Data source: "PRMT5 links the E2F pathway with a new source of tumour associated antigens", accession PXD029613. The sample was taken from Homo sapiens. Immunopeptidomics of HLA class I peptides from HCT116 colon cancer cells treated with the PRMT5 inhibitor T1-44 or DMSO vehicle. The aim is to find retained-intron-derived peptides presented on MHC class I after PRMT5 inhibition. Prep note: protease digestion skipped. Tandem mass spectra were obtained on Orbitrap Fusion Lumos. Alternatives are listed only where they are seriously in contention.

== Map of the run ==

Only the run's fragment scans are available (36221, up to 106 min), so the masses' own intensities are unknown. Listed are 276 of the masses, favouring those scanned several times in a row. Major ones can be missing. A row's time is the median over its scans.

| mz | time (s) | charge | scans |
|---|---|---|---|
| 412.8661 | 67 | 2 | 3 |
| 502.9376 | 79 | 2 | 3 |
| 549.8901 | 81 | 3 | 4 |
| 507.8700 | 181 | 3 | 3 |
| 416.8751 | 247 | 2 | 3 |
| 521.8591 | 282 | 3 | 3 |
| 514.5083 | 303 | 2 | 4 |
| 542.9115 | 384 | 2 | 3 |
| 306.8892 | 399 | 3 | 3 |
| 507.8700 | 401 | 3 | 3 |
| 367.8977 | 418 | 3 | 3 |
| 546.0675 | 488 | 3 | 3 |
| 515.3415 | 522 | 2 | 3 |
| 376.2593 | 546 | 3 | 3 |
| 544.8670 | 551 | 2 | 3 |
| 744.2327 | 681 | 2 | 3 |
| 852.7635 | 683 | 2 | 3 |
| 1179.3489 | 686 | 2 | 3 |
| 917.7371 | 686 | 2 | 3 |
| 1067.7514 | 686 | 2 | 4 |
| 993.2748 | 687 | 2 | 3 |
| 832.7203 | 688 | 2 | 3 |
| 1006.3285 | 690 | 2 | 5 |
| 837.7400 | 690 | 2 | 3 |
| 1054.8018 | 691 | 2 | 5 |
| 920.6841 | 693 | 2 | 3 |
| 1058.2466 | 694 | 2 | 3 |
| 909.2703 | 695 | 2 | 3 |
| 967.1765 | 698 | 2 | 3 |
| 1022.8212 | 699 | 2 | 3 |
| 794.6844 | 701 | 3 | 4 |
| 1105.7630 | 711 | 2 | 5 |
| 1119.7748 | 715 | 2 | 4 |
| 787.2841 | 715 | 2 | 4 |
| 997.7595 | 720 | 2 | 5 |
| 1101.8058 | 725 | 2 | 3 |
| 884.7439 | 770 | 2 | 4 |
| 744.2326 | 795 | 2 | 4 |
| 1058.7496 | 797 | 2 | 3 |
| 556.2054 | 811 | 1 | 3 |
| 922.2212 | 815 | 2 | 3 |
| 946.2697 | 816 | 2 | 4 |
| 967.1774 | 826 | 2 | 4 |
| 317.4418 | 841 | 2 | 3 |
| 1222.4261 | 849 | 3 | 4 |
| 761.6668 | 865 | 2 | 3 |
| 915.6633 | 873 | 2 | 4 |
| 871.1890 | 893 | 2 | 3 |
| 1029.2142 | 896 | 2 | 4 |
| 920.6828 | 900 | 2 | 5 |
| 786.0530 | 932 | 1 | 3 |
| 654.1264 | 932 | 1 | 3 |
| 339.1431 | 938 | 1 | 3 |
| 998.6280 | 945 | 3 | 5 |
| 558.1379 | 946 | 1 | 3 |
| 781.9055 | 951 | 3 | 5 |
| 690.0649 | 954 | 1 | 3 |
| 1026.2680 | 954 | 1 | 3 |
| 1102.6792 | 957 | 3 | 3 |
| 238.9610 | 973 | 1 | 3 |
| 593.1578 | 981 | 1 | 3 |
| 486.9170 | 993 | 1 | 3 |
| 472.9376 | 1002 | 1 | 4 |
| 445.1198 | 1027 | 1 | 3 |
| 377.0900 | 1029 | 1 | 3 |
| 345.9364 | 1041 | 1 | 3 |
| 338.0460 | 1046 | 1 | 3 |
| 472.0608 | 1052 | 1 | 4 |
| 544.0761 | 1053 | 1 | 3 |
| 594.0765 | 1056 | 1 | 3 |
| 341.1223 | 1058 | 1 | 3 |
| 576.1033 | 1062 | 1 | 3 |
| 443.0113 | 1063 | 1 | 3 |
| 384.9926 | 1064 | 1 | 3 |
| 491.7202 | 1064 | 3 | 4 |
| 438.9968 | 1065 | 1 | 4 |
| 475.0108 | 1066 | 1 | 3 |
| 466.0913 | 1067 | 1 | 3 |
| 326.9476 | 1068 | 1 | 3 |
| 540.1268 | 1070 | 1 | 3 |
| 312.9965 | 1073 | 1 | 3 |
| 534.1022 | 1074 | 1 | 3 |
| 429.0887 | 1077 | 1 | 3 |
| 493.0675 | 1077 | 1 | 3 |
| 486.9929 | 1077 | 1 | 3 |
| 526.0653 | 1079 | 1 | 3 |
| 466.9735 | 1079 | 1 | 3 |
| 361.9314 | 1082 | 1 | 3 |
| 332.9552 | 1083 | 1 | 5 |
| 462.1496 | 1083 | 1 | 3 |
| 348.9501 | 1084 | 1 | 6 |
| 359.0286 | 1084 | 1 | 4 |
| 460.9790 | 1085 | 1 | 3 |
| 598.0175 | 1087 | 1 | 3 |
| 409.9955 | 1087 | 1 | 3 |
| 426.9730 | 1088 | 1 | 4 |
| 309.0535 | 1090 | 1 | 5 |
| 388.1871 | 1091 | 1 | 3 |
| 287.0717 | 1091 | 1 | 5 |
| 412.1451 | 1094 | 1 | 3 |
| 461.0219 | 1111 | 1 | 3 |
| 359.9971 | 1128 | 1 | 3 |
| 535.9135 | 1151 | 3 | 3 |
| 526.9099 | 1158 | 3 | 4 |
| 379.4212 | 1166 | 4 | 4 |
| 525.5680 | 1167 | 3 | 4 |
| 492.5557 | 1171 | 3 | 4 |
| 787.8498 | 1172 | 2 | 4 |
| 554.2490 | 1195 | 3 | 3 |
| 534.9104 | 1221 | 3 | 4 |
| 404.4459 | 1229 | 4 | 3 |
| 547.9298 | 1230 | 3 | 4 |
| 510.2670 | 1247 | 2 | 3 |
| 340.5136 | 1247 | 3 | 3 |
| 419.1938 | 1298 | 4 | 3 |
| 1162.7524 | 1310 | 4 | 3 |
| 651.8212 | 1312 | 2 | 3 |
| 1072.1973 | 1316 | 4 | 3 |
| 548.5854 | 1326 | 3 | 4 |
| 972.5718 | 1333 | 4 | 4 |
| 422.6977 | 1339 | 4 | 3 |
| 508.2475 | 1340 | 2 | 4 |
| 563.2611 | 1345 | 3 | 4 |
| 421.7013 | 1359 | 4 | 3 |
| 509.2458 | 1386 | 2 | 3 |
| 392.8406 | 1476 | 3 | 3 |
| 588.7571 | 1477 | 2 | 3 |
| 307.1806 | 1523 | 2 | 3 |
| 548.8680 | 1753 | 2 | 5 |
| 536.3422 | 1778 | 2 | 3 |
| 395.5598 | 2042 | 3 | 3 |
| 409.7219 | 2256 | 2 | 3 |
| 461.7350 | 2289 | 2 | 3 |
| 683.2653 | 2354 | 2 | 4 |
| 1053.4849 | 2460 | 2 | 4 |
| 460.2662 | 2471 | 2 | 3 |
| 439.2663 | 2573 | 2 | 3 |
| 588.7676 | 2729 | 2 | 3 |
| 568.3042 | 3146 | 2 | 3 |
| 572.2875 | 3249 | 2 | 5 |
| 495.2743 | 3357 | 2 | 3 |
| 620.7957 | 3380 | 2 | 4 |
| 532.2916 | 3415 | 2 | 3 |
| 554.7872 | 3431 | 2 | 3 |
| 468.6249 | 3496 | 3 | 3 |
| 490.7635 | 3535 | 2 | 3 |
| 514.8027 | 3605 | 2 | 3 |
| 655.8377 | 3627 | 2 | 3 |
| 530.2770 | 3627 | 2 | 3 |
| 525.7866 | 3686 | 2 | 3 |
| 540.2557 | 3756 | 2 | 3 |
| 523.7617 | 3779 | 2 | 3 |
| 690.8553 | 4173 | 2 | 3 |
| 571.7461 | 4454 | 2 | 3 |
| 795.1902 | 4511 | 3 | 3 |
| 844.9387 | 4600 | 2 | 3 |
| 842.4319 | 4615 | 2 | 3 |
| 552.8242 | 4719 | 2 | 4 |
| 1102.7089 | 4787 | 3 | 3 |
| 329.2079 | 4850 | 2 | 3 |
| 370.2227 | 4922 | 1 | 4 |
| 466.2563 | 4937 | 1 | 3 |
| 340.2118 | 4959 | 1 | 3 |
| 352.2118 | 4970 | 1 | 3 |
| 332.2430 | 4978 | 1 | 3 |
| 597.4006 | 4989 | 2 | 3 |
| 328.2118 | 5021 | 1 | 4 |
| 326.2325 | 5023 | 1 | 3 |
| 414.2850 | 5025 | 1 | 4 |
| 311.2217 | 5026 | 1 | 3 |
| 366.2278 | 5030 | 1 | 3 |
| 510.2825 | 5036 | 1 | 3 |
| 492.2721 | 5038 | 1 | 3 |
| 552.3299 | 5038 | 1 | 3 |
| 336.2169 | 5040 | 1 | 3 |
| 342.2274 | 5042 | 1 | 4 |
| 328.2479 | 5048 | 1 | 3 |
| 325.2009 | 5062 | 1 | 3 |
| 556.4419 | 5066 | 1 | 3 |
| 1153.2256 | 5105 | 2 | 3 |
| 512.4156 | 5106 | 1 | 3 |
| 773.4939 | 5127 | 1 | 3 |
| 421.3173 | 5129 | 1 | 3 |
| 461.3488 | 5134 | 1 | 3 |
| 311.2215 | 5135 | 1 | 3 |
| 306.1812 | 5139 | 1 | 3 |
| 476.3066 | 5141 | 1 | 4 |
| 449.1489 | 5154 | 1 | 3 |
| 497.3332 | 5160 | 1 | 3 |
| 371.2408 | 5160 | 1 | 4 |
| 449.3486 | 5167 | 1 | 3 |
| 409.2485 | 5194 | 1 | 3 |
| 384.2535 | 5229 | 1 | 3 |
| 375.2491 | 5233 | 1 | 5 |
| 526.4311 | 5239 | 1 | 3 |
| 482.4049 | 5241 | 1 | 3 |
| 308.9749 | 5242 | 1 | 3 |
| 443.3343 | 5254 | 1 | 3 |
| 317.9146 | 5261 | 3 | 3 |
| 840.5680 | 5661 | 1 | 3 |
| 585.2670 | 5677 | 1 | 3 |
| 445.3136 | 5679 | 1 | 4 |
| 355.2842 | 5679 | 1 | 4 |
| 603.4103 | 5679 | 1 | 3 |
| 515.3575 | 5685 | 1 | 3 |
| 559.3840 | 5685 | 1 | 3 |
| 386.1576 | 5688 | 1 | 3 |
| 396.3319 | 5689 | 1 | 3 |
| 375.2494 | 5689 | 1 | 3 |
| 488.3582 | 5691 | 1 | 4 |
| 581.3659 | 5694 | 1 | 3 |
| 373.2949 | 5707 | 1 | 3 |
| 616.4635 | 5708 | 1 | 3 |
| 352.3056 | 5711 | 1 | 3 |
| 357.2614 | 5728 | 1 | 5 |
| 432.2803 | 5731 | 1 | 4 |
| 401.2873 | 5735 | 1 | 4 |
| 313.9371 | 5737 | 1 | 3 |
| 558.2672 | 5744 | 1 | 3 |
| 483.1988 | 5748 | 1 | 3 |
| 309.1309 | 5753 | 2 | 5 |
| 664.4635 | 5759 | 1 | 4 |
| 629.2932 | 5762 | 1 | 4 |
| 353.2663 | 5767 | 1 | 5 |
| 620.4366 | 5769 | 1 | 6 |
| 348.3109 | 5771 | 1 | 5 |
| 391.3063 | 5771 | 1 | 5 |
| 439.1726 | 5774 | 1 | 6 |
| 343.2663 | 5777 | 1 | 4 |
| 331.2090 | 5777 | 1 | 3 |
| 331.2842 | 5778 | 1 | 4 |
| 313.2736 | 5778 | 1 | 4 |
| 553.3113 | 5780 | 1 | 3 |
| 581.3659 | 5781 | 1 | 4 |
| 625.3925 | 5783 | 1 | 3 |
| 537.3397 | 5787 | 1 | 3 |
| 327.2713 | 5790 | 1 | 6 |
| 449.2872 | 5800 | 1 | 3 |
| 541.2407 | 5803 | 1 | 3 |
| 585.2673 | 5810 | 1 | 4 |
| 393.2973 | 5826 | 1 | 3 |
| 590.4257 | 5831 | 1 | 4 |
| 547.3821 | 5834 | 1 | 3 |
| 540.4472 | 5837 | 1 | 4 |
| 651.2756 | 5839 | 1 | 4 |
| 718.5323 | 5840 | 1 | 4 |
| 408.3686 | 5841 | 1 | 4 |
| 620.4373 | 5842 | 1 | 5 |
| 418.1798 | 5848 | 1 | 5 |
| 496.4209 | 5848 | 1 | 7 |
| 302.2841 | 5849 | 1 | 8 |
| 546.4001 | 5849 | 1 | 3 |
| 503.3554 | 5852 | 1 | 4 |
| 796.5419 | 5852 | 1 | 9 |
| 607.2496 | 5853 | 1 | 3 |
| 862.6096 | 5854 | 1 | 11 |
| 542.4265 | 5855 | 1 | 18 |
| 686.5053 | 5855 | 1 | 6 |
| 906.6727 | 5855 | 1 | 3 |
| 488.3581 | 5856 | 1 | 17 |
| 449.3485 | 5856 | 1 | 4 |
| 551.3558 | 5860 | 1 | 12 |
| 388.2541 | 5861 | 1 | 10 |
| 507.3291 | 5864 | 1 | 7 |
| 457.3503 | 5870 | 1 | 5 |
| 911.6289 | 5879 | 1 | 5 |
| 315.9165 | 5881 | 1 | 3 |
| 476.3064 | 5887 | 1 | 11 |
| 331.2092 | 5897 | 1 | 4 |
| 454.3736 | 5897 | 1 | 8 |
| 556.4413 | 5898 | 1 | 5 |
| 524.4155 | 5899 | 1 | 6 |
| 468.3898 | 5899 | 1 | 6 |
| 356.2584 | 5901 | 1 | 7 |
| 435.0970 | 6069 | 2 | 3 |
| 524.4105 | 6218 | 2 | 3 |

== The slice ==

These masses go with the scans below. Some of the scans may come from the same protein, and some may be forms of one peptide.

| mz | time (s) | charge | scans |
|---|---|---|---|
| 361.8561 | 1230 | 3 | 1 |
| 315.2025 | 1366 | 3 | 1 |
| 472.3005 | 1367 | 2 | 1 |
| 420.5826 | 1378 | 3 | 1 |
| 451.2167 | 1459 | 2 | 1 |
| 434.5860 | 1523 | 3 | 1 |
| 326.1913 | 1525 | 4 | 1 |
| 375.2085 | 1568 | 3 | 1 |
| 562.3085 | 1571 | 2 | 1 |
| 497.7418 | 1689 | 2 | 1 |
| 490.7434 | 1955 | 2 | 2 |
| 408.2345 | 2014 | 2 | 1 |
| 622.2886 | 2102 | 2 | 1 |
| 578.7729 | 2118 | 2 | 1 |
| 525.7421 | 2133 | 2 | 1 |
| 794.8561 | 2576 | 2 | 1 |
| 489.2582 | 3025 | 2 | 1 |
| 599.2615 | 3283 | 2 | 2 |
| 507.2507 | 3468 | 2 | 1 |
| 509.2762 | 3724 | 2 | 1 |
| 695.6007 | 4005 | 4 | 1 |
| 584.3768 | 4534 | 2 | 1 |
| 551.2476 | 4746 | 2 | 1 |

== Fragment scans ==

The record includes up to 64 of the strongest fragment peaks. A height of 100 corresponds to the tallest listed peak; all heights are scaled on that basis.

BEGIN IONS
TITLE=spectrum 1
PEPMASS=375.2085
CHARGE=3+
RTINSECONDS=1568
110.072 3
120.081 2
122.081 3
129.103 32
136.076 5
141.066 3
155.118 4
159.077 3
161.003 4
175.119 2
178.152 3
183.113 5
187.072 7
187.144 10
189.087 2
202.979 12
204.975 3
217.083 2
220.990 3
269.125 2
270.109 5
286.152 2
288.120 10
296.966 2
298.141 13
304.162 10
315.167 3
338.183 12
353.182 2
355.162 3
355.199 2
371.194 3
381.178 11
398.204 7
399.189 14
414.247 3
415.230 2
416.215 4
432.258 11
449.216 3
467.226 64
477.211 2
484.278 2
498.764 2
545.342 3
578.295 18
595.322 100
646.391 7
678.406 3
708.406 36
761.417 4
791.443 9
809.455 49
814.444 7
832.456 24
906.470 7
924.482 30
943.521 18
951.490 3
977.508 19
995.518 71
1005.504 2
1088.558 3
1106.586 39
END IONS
Labelled peaks:
  136.076 immonium Y
  159.077 internal AD-28
  183.113 b2-17
  187.072 internal AD
  189.087 internal DT-28
  217.083 internal DT
  270.109 internal ADT-18
  286.152 internal ER
  288.120 internal ADT
  298.141 b3-17
  315.167 b3
  338.183 y2
  398.204 b4-18
  399.189 b4-17
  414.247 internal KER
  416.215 b4
  449.216 y3-18
  467.226 y3
  578.295 y4-17
  595.322 y4
  708.406 y5
  791.443 y6-18
  809.455 y6
  906.470 y7-18
  924.482 y7
  977.508 y8-18
  995.518 y8
Assignment: KADTLKERY
Chance of being right: 99%
Protein: Casein kinase I isoform gamma-1 (CSNK1G1, Q9HCP0) (or a close relative)

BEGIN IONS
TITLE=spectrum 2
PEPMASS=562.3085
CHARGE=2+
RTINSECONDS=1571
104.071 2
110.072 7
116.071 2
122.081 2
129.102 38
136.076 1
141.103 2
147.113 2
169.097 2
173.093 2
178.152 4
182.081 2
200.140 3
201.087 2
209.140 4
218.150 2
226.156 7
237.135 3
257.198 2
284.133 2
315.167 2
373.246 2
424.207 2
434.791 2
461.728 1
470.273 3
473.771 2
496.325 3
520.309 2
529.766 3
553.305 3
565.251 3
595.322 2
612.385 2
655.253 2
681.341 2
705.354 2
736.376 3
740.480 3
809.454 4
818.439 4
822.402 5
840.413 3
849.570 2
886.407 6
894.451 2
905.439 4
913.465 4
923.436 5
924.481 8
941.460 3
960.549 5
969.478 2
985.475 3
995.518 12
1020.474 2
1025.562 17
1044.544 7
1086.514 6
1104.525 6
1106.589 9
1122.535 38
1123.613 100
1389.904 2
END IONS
Same neutral mass as scan 1, at another charge and at about the same time. Shared peaks include that scan's b3, y4, y6, y7 and y8.
Labelled peaks:
  136.076 immonium Y
  182.081 y1
  200.140 b2
  315.167 b3
  553.305 p-18^2
  595.322 y4
  809.454 y6
  924.481 y7
  995.518 y8
  1123.613 p
Assignment: KADTLKERY
Chance of being right: 90%
Protein: Casein kinase I isoform gamma-1 (CSNK1G1, Q9HCP0) (or a close relative)

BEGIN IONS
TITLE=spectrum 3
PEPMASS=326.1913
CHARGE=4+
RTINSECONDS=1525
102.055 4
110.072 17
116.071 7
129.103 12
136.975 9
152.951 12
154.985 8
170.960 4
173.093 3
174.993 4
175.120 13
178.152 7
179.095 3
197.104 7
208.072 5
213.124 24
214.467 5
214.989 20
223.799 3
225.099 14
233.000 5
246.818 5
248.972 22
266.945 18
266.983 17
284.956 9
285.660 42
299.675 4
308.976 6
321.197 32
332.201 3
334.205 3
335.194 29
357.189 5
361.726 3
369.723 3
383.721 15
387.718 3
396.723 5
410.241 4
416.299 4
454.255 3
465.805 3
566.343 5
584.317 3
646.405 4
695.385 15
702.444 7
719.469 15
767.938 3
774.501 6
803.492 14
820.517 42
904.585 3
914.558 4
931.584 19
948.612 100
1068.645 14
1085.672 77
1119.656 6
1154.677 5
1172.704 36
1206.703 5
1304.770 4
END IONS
Labelled peaks:
  102.055 a1
  110.072 immonium H
  175.120 y1
  197.104 internal SH-28
  225.099 internal SH
  416.299 y3
  465.805 y7-18^2
  702.444 y5-17
  719.469 y5
  803.492 y6-17
  820.517 y6
  931.584 y7-17
  948.612 y7
  1068.645 y8-17
  1085.672 y8
  1172.704 y9
Assignment: [+42.0106]-SSHKTFRIKR
Chance of being right: 99%
Protein: Large ribosomal subunit protein eL39 (RPL39, P62891)

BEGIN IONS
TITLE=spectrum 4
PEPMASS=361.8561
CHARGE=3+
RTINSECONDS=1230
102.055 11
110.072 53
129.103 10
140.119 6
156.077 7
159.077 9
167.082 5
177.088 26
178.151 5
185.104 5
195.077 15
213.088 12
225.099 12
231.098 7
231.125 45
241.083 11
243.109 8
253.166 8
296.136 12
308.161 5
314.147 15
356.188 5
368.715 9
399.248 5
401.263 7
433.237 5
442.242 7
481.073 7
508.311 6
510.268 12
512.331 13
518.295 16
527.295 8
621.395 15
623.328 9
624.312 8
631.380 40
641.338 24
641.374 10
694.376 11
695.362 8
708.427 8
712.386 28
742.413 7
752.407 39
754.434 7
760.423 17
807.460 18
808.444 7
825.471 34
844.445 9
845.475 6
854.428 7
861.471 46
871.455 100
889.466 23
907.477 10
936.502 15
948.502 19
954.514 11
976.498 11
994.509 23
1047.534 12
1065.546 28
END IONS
Labelled peaks:
  102.055 a1
  110.072 immonium H
  159.077 y2-18
  177.088 y2
  225.099 internal HS
  231.098 a2
  241.083 b2-18
  296.136 y3-18
  314.147 y3
  399.248 internal RNK
  442.242 y4
  510.268 b4-18
  512.331 internal LRNK
  624.312 b5-18
  694.376 y6-18
  695.362 y6-17
  712.386 y6
  752.407 b6-18
  807.460 y7-18
  808.444 y7-17
  825.471 y7
  889.466 b7-18
  907.477 b7
  936.502 y8-18
  954.514 y8
  976.498 b8-18
  994.509 b8
Assignment: EELRNKHSA
Chance of being right: 99%
Protein: NADH-cytochrome b5 reductase 3 (CYB5R3, P00387)

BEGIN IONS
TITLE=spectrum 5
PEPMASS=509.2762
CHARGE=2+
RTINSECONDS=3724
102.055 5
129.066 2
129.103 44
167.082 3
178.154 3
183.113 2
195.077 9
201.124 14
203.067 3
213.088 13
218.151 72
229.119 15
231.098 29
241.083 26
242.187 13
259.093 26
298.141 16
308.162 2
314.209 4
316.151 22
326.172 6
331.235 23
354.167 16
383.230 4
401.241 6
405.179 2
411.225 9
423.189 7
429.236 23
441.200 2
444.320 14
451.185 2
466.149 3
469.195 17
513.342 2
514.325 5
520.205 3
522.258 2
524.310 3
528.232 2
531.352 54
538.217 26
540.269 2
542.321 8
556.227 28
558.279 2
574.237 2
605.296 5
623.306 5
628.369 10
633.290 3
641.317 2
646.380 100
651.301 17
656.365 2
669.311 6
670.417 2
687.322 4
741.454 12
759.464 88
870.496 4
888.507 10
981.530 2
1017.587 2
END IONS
Labelled peaks:
  102.055 a1
  201.124 y2-17
  203.067 internal DS
  218.151 y2
  229.119 internal LD
  231.098 a2
  241.083 b2-18
  242.187 internal IK
  259.093 b2
  298.141 internal LDS-18
  314.209 y3-17
  316.151 internal LDS
  331.235 y3
  354.167 b3-18
  429.236 internal LDSL
  444.320 y4
  469.195 b4-18
  513.342 y5-18
  514.325 y5-17
  531.352 y5
  556.227 b5-18
  574.237 b5
  628.369 y6-18
  646.380 y6
  669.311 b6-18
  687.322 b6
  741.454 y7-18
  759.464 y7
  870.496 y8-18
  888.507 y8
Assignment: EELDSLIKA
Chance of being right: 99%
Protein: Histone H2A.Z (H2AZ1, P0C0S5) (or a close relative)

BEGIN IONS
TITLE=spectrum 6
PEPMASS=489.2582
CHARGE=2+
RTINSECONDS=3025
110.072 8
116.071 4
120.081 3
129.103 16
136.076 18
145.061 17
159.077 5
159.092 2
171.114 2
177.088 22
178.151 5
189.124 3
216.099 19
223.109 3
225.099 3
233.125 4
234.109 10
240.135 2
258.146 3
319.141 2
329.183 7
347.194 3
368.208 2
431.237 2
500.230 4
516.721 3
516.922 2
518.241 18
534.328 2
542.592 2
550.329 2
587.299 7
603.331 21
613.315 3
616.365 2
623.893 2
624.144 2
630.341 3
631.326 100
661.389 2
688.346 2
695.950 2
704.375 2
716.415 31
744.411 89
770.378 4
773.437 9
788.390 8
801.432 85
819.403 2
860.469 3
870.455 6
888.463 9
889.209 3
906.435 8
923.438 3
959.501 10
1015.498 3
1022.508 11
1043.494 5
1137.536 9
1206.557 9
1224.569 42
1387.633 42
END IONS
Labelled peaks:
  145.061 internal GS
  159.077 y2-18
  171.114 internal LG
  177.088 y2
  216.099 y3-18
  234.109 y3
  240.135 internal LGS-18
  258.146 internal LGS
  329.183 y4-18
  347.194 y4
  500.230 b4-18
  518.241 b4
  603.331 a5
  613.315 b5-18
  631.326 b5
  716.415 a6
  744.411 b6
  773.437 a7
  801.432 b7
  860.469 a8
  870.455 b8-18
  888.463 b8
Assignment: REMTILGSA
Chance of being right: 99%
Protein: Heat shock 70 kDa protein 13 (HSPA13, P48723)

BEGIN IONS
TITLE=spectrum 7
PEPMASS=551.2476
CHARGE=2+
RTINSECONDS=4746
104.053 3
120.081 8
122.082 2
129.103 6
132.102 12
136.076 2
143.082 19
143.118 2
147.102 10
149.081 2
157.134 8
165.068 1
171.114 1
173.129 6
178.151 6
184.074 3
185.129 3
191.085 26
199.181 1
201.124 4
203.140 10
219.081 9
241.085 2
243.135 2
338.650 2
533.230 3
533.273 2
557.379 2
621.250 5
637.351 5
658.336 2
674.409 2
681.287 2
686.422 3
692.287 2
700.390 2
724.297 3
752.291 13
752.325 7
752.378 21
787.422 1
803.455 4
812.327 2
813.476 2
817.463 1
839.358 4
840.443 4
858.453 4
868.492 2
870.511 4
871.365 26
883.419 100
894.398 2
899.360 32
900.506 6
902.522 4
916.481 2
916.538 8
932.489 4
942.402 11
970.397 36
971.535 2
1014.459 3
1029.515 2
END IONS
Labelled peaks:
  104.053 immonium M
  120.081 immonium F
  132.102 y1
  185.129 y2-18
  191.085 a2
  203.140 y2
  219.081 b2
  621.250 b5
  637.351 y5
  724.297 a6
  752.291 b6
  752.378 y6
  871.365 a7
  883.419 y7
  899.360 b7
  942.402 a8
  970.397 b8
  1014.459 y8
Assignment: SMMDRMFAL
Chance of being right: 99%
Protein: Isochorismatase domain-containing protein 1 (ISOC1, Q96CN7)

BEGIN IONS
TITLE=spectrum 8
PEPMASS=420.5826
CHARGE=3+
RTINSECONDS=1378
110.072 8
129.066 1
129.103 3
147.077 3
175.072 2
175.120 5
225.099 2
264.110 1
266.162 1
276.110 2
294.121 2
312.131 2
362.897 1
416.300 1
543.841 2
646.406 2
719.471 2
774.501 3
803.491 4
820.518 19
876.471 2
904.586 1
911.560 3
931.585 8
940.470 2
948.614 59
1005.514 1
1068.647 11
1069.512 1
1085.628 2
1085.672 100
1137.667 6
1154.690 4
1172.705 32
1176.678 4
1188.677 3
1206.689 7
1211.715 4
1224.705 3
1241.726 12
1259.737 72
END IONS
Compared with scan 3, this peptide measures about 42.01 Da lighter. Shared peaks include scan 3's y1, y3, y5, y6, y7, y8 and y9.
Labelled peaks:
  110.072 immonium H
  147.077 a2
  175.072 b2
  175.120 y1
  225.099 internal SH
  266.162 internal HK
  294.121 b3-18
  312.131 b3
  416.300 y3
  719.471 y5
  803.491 y6-17
  820.518 y6
  931.585 y7-17
  948.614 y7
  1068.647 y8-17
  1085.628 b9
  1085.672 y8
  1154.690 y9-18
  1172.705 y9
  1259.737 p
Assignment: SSHKTFRIKR
Chance of being right: 99%
Protein: Large ribosomal subunit protein eL39 (RPL39, P62891)

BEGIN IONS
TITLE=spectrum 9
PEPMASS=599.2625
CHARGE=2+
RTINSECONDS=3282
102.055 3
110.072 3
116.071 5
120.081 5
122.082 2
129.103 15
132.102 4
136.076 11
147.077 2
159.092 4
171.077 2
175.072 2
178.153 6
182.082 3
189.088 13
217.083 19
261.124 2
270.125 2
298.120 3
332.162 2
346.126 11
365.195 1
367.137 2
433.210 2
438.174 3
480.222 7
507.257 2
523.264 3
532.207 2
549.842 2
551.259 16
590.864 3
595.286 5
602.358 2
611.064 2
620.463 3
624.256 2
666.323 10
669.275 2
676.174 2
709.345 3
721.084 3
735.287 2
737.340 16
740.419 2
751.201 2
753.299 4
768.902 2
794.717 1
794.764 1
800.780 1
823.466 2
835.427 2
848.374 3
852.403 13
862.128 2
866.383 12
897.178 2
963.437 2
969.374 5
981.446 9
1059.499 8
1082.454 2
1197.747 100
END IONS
Labelled peaks:
  102.055 immonium E
  110.072 immonium H
  116.071 y1
  159.092 immonium W
  189.088 a2
  217.083 b2
  346.126 b3
  365.195 internal NHL
  367.137 internal DNH
  438.174 internal ADNH
  480.222 internal DNHL
  532.207 b4
  595.286 y5
  666.323 y6
  852.403 y7
  963.437 y8-18
  969.374 b8
  981.446 y8
  1082.454 b9
Assignment: SEEWADNHLP
Chance of being right: 99%
Protein: Perilipin-3 (PLIN3, O60664)

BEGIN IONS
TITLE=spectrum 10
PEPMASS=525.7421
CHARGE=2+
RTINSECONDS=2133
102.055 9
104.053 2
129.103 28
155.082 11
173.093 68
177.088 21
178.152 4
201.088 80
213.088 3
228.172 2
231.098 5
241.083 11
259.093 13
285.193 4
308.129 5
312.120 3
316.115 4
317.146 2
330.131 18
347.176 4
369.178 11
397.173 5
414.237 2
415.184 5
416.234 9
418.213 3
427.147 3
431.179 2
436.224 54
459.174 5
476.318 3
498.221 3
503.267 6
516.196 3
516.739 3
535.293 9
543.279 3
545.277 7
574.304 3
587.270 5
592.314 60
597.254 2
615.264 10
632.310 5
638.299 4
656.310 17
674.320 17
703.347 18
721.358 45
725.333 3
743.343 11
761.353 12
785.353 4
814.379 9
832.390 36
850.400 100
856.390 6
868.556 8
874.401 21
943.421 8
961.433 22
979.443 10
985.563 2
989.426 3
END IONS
Labelled peaks:
  102.055 immonium E
  104.053 immonium M
  173.093 a2
  177.088 y2
  201.088 b2
  228.172 internal VK
  231.098 internal EE-28
  241.083 internal EE-18
  259.093 internal EE
  285.193 internal GVK
  308.129 y3
  312.120 b3-18
  316.115 internal EEG
  330.131 b3
  347.176 internal KMS
  414.237 internal EGVK
  415.184 internal EEGV
  416.234 internal GVKM
  418.213 y4-18
  431.179 a4
  436.224 y4
  459.174 b4
  516.196 b5
  516.739 p-18^2
  535.293 y5
  574.304 y6-18
  587.270 a6
  592.314 y6
  597.254 b6-18
  615.264 b6
  703.347 y7-18
  721.358 y7
  832.390 y8-18
  850.400 y8
  856.390 b8-18
  874.401 b8
  943.421 b9-18
  961.433 b9
  979.443 y9
Assignment: AEEEGVKMSA
Chance of being right: 99%
Protein: Zinc finger protein 518A (ZNF518A, Q6AHZ1)

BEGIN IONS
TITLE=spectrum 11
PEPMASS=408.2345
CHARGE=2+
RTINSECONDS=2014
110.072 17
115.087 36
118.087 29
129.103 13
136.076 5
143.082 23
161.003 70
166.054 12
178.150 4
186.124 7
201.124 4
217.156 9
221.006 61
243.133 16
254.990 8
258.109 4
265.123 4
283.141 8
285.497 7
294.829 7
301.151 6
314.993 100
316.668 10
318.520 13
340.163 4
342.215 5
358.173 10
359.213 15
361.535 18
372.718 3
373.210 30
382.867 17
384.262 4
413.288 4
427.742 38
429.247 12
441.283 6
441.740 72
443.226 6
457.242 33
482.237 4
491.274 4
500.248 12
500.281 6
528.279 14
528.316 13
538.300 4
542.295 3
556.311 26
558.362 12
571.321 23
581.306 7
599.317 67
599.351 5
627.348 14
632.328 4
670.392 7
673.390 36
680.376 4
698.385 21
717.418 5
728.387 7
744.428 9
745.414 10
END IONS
Labelled peaks:
  115.087 a2
  118.087 y1
  143.082 b2
  217.156 y2
  258.109 b3
  301.151 internal DGK
  342.215 internal GKGV
  358.173 internal DGKG
  372.718 y8^2
  384.262 internal KGVV
  443.226 b5
  482.237 b6-18
  500.248 b6
  558.362 y6
  571.321 a7
  581.306 b7-18
  599.317 b7
  670.392 a8
  673.390 y7
  680.376 b8-18
  698.385 b8
  744.428 y8
Assignment: AADGKGVVV
Chance of being right: 99%
Protein: Large ribosomal subunit protein eL28 (RPL28, P46779)

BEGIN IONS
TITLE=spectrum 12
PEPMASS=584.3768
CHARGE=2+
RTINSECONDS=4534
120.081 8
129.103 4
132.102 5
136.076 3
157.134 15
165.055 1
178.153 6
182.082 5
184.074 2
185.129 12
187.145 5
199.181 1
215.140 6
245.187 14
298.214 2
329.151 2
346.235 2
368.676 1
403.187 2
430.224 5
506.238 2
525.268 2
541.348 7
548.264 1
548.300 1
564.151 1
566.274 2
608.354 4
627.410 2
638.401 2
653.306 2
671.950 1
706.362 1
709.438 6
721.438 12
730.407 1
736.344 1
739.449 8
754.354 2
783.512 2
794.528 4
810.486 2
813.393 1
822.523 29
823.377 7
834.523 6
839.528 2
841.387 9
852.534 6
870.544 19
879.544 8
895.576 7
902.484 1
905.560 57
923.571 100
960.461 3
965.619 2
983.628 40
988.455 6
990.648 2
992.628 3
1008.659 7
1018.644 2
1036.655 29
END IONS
Labelled peaks:
  132.102 y1
  157.134 a2
  185.129 b2
  187.145 internal LT-28
  215.140 internal LT
  245.187 y2
  298.214 b3
  346.235 y3
  541.348 b5
  627.410 y6
  638.401 b6
  709.438 b7
  783.512 y7
  794.528 a8
  822.523 b8
  852.534 y8-18
  870.544 y8
  895.576 a9
  905.560 b9-18
  923.571 b9
  965.619 y9-18
  983.628 y9
  1008.659 a10
  1018.644 b10-18
  1036.655 b10
Assignment: ALLSRPALTLL
Chance of being right: 99%
Protein: Group XIIA secretory phospholipase A2 (PLA2G12A, Q9BZM1)

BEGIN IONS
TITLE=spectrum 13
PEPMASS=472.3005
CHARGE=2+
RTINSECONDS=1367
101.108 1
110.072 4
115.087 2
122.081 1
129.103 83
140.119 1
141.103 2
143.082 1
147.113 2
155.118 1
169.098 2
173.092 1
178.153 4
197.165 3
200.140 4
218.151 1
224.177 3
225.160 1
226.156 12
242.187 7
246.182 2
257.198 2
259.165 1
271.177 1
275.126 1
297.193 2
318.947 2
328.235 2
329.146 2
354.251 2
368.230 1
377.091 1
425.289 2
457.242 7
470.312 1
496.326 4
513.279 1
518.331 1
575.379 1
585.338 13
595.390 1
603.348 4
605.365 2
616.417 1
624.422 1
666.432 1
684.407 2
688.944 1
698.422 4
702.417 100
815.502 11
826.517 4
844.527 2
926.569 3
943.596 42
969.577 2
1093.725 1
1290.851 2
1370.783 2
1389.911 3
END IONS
Labelled peaks:
  101.108 a1
  224.177 b2-18
  225.160 b2-17
  242.187 b2
  246.182 y2
  329.146 internal PSGS
  457.242 internal PSGSK
  518.331 y5
  585.338 internal PSGSKK
  605.365 y6
  684.407 y7-18
  698.422 b7
  702.417 y7
  815.502 y8
  826.517 b8
  943.596 p
Assignment: KLPSGSKKV
Chance of being right: 99%
Protein: Large ribosomal subunit protein uL2 (RPL8, P62917)

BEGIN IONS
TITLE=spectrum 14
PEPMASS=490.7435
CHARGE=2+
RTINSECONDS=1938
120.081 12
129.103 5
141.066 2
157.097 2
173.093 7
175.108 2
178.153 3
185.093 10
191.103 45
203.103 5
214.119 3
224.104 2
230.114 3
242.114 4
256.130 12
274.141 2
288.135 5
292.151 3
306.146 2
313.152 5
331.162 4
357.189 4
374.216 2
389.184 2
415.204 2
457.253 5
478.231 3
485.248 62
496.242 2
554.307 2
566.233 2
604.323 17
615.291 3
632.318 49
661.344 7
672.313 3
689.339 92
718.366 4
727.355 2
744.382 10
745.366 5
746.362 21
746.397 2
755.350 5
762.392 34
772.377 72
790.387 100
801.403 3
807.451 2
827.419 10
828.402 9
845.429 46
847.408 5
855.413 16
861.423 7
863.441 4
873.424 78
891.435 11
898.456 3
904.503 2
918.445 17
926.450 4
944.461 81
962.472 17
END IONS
Labelled peaks:
  120.081 immonium F
  173.093 y2-18
  175.108 internal TT-28
  185.093 internal TT-18
  191.103 y2
  203.103 internal TT
  274.141 y3-18
  288.135 internal FGT-18
  292.151 y3
  306.146 internal FGT
  331.162 y4-18
  357.189 b3
  457.253 a4
  478.231 y5-18
  485.248 b4
  496.242 y5
  604.323 a5
  615.291 b5-17
  632.318 b5
  661.344 a6
  672.313 b6-17
  689.339 b6
  762.392 a7
  772.377 b7-18
  790.387 b7
  863.441 a8
  873.424 b8-18
  891.435 b8
Assignment: REAQFGTTA
Chance of being right: 99%
Protein: Protein cereblon (CRBN, Q96SW2)

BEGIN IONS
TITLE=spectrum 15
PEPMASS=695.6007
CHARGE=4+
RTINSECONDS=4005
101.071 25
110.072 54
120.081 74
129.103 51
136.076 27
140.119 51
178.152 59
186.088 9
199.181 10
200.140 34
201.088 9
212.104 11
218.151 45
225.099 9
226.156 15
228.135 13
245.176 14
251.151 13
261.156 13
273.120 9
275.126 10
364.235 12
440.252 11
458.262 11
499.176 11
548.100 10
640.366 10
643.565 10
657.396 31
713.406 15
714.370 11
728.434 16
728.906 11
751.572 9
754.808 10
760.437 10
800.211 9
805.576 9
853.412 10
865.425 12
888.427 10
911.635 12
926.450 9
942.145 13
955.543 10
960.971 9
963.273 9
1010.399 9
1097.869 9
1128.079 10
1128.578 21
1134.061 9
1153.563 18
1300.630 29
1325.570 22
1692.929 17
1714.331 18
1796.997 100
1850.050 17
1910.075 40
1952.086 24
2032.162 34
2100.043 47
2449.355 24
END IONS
Labelled peaks: nothing assigned
Assignment: no peptide assigned

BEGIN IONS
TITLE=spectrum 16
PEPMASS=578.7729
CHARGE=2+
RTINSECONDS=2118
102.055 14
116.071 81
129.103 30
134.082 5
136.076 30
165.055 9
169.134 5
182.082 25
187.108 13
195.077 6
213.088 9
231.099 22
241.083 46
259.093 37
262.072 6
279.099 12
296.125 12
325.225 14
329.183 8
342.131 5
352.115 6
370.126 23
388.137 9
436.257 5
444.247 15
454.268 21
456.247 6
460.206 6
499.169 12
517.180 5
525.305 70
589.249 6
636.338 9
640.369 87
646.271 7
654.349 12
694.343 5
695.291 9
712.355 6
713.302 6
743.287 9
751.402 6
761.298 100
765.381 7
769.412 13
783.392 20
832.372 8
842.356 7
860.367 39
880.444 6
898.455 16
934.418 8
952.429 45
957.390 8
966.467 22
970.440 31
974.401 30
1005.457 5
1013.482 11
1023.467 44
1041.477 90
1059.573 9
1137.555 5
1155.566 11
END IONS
Labelled peaks:
  102.055 a1
  116.071 y1
  187.108 y2
  231.099 a2
  241.083 b2-18
  259.093 b2
  325.225 internal PVK
  329.183 internal KEA
  370.126 b3-18
  388.137 b3
  444.247 y4
  454.268 internal EPVK
  499.169 b4-18
  517.180 b4
  525.305 y5-18
  640.369 y6
  695.291 b6-18
  713.302 b6
  751.402 y7-18
  769.412 y7
  880.444 y8-18
  898.455 y8
  952.429 b8-18
  970.440 b8
  1013.482 a9
  1023.467 b9-18
  1041.477 b9
Assignment: EEEEPVKEAP
Chance of being right: 99%
Protein: Nucleolin (NCL, P19338)
Further peaks fit a co-eluting peptide: KTDDEGDVNY (2+, m/z 578.24): y1 182.082, y2 296.125, b4 460.206, b5 589.249, b6 646.271, b7 761.298, b8 860.367

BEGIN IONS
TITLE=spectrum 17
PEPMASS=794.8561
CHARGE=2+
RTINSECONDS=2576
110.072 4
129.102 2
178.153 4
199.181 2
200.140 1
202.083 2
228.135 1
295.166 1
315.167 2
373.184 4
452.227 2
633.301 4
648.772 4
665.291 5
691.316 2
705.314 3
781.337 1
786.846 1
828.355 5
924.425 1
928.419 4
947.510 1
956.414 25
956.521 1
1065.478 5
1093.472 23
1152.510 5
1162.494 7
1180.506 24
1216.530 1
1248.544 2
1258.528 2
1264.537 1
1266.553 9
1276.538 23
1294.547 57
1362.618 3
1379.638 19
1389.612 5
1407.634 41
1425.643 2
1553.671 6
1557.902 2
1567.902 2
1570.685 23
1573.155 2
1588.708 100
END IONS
Labelled peaks:
  110.072 immonium H
  200.140 internal NL-28
  202.083 internal SN
  228.135 internal NL
  295.166 y2
  315.167 internal SNL
  373.184 b3
  452.227 internal HSNL
  633.301 y5
  665.291 b5
  828.355 b6
  924.425 y7
  928.419 a7
  956.414 b7
  1065.478 a8
  1093.472 b8
  1152.510 a9
  1162.494 b9-18
  1180.506 b9
  1216.530 y9
  1266.553 a10
  1276.538 b10-18
  1294.547 b10
  1379.638 a11
  1389.612 b11-18
  1407.634 b11
  1588.708 p
Assignment: RTDYEYQHSNLY
Chance of being right: 99%
Protein: Multivesicular body subunit 12B (MVB12B, Q9H7P6)

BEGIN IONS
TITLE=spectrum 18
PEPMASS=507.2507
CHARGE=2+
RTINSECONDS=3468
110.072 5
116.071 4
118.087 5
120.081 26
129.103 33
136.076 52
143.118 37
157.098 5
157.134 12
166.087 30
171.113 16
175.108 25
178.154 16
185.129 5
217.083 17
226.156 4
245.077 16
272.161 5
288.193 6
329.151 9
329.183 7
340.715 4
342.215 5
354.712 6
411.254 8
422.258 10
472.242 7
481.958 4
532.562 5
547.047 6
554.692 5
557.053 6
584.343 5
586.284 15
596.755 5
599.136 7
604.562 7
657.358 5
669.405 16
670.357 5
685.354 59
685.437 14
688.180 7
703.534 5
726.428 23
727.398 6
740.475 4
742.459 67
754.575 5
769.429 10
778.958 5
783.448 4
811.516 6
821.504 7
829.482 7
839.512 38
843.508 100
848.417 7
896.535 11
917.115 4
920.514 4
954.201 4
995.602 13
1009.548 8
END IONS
Labelled peaks:
  120.081 immonium F
  136.076 immonium Y
  166.087 y1
  217.083 a2
  245.077 b2
  329.151 y2
  342.215 internal VKN
  472.242 b4
  586.284 b5
  657.358 a6
  670.357 y5
  685.354 b6
  769.429 y6
  848.417 b7
Assignment: DEVKNVYF
Chance of being right: 99%
Protein: Retinoblastoma-associated protein (RB1, P06400)

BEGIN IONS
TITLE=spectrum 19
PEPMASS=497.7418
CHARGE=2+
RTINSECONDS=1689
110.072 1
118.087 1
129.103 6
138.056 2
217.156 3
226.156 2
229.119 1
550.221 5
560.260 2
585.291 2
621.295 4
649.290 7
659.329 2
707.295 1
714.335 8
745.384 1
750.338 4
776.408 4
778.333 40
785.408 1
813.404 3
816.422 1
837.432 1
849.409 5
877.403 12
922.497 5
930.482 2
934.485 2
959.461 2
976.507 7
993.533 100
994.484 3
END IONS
Labelled peaks:
  110.072 immonium H
  118.087 y1
  217.156 y2
  550.221 b5
  585.291 b6-64
  621.295 a6
  649.290 b6
  714.335 b7-64
  750.338 a7
  776.408 y7
  778.333 b7
  813.404 b8-64
  849.409 a8
  877.403 b8
  994.484 p
Assignment: AM[+15.9949]HGHVEVV
Chance of being right: 99%
Protein: Ankyrin repeat domain-containing protein SOWAHC (SOWAHC, Q53LP3)

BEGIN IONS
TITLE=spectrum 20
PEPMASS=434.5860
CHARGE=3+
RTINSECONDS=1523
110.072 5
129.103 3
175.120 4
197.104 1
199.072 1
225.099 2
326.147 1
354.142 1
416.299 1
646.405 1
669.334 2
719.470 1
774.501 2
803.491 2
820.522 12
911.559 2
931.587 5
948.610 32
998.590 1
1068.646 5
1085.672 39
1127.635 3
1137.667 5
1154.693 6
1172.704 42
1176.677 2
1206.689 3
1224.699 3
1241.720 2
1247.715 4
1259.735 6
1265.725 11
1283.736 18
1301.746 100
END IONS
The same neutral mass as scan 3, at another charge and at about the same time. The peaks in common include scan 3's y1, y3, y5, y6, y7, y8 and y9.
Labelled peaks:
  110.072 immonium H
  175.120 y1
  197.104 internal SH-28
  199.072 b2-18
  225.099 internal SH
  326.147 a3
  354.142 b3
  416.299 y3
  719.470 y5
  803.491 y6-17
  820.522 y6
  931.587 y7-17
  948.610 y7
  1068.646 y8-17
  1085.672 y8
  1127.635 b9
  1154.693 y9-18
  1172.704 y9
  1301.746 p
Assignment: [+42.0106]-SSHKTFRIKR
Chance of being right: 99%
Protein: Large ribosomal subunit protein eL39 (RPL39, P62891)

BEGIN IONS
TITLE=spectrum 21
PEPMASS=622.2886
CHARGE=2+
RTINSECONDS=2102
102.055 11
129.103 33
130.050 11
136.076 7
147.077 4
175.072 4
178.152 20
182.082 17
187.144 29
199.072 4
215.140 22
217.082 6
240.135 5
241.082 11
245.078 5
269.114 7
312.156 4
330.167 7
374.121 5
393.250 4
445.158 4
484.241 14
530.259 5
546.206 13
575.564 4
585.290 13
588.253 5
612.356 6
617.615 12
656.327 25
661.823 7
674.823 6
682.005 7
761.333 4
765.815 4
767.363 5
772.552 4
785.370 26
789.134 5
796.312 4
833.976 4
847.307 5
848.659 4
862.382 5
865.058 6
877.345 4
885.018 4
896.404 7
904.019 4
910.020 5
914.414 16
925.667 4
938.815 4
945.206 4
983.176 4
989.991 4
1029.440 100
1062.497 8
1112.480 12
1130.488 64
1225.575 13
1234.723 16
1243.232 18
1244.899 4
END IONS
Labelled peaks:
  102.055 immonium E
  136.076 immonium Y
  147.077 internal SS-28
  175.072 internal SS
  182.082 y1
  187.144 a2
  199.072 internal TD-18
  215.140 b2
  217.082 internal TD
  245.078 internal DE
  269.114 y2
  312.156 b3-18
  330.167 b3
  374.121 internal DEE
  445.158 internal DEEA
  484.241 y4
  585.290 y5
  588.253 b5
  656.327 y6
  767.363 y7-18
  785.370 y7
  896.404 y8-18
  914.414 y8
  1029.440 y9
  1062.497 b10
  1112.480 y10-18
  1130.488 y10
Assignment: ITDEEATKSSY
Chance of being right: 99%
Protein: ATP-dependent 6-phosphofructokinase, muscle type (PFKM, P08237)

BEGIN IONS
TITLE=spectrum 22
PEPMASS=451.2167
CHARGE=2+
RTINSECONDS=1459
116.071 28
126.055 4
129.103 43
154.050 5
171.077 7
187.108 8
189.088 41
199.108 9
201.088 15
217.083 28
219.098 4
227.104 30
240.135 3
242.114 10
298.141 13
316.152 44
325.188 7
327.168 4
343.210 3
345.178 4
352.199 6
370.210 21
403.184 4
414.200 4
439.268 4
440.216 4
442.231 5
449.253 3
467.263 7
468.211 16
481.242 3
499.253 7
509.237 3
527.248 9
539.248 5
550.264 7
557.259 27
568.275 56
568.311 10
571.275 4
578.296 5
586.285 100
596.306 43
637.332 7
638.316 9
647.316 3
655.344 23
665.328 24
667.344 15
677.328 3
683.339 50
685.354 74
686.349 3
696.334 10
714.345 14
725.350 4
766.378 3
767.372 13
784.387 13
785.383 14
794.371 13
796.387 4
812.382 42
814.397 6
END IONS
Labelled peaks:
  189.088 a2
  199.108 internal PE-28
  201.088 y2-18
  217.083 b2
  219.098 y2
  227.104 internal PE
  242.114 internal PGS
  298.141 y3-18
  316.152 y3
  327.168 b3-18
  345.178 b3
  370.210 internal KPGS
  403.184 y4
  442.231 b4
  468.211 internal PGSPE
  481.242 b5-18
  499.253 b5
  539.248 y6-18
  557.259 y6
  568.275 b6-18
  586.285 b6
  655.344 a7
  665.328 b7-18
  667.344 y7-18
  683.339 b7
  685.354 y7
  784.387 a8
  794.371 b8-18
  796.387 y8-18
  812.382 b8
  814.397 y8
Assignment: SEKPGSPEA
Chance of being right: 99%
Protein: Remodeling and spacing factor 1 (RSF1, Q96T23)

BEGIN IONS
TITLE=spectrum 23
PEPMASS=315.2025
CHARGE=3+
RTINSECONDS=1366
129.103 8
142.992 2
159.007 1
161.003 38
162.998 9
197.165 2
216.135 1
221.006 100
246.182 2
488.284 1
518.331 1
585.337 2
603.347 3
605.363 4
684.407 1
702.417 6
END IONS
The same neutral mass as scan 13, at another charge and at about the same time. Shared peaks include that scan's y2, y5, y6 and y7.
Labelled peaks:
  246.182 y2
  518.331 y5
  605.363 y6
  684.407 y7-18
  702.417 y7
Assignment: KLPSGSKKV
Chance of being right: 90%
Protein: Large ribosomal subunit protein uL2 (RPL8, P62917)

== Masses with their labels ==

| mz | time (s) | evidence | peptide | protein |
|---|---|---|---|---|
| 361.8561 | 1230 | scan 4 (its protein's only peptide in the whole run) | EELRNKHSA | CYB5R3 (rests on one peptide) |
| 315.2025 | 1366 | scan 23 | KLPSGSKKV | RPL8 |
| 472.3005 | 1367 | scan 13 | KLPSGSKKV | RPL8 |
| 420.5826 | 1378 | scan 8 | SSHKTFRIKR | RPL39 |
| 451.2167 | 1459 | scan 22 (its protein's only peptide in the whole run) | SEKPGSPEA | RSF1 (rests on one peptide) |
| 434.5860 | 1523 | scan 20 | [+42.0106]-SSHKTFRIKR | RPL39 |
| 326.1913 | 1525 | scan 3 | [+42.0106]-SSHKTFRIKR | RPL39 |
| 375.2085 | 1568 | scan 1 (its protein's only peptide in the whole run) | KADTLKERY | CSNK1G1 (or a close relative) (rests on one peptide) |
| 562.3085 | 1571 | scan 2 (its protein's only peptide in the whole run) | KADTLKERY | CSNK1G1 (or a close relative) (rests on one peptide) |
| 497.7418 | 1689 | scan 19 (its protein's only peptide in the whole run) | AM[+15.9949]HGHVEVV | SOWAHC (rests on one peptide) |
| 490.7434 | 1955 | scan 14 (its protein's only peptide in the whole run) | REAQFGTTA | CRBN (rests on one peptide) |
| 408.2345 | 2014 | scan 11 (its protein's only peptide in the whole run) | AADGKGVVV | RPL28 (rests on one peptide) |
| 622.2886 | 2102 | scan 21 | ITDEEATKSSY | PFKM |
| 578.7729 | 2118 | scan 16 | EEEEPVKEAP | NCL |
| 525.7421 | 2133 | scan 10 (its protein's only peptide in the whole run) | AEEEGVKMSA | ZNF518A (rests on one peptide) |
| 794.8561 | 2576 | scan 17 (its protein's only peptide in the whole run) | RTDYEYQHSNLY | MVB12B (rests on one peptide) |
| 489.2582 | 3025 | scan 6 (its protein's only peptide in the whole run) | REMTILGSA | HSPA13 (rests on one peptide) |
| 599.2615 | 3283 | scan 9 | SEEWADNHLP | PLIN3 |
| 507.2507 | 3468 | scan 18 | DEVKNVYF | RB1 |
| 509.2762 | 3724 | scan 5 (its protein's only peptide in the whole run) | EELDSLIKA | H2AZ1 (or a close relative) (rests on one peptide) |
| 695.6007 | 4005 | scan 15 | unassigned | - |
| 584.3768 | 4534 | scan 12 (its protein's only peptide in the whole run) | ALLSRPALTLL | PLA2G12A (rests on one peptide) |
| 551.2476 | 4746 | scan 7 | SMMDRMFAL | ISOC1 |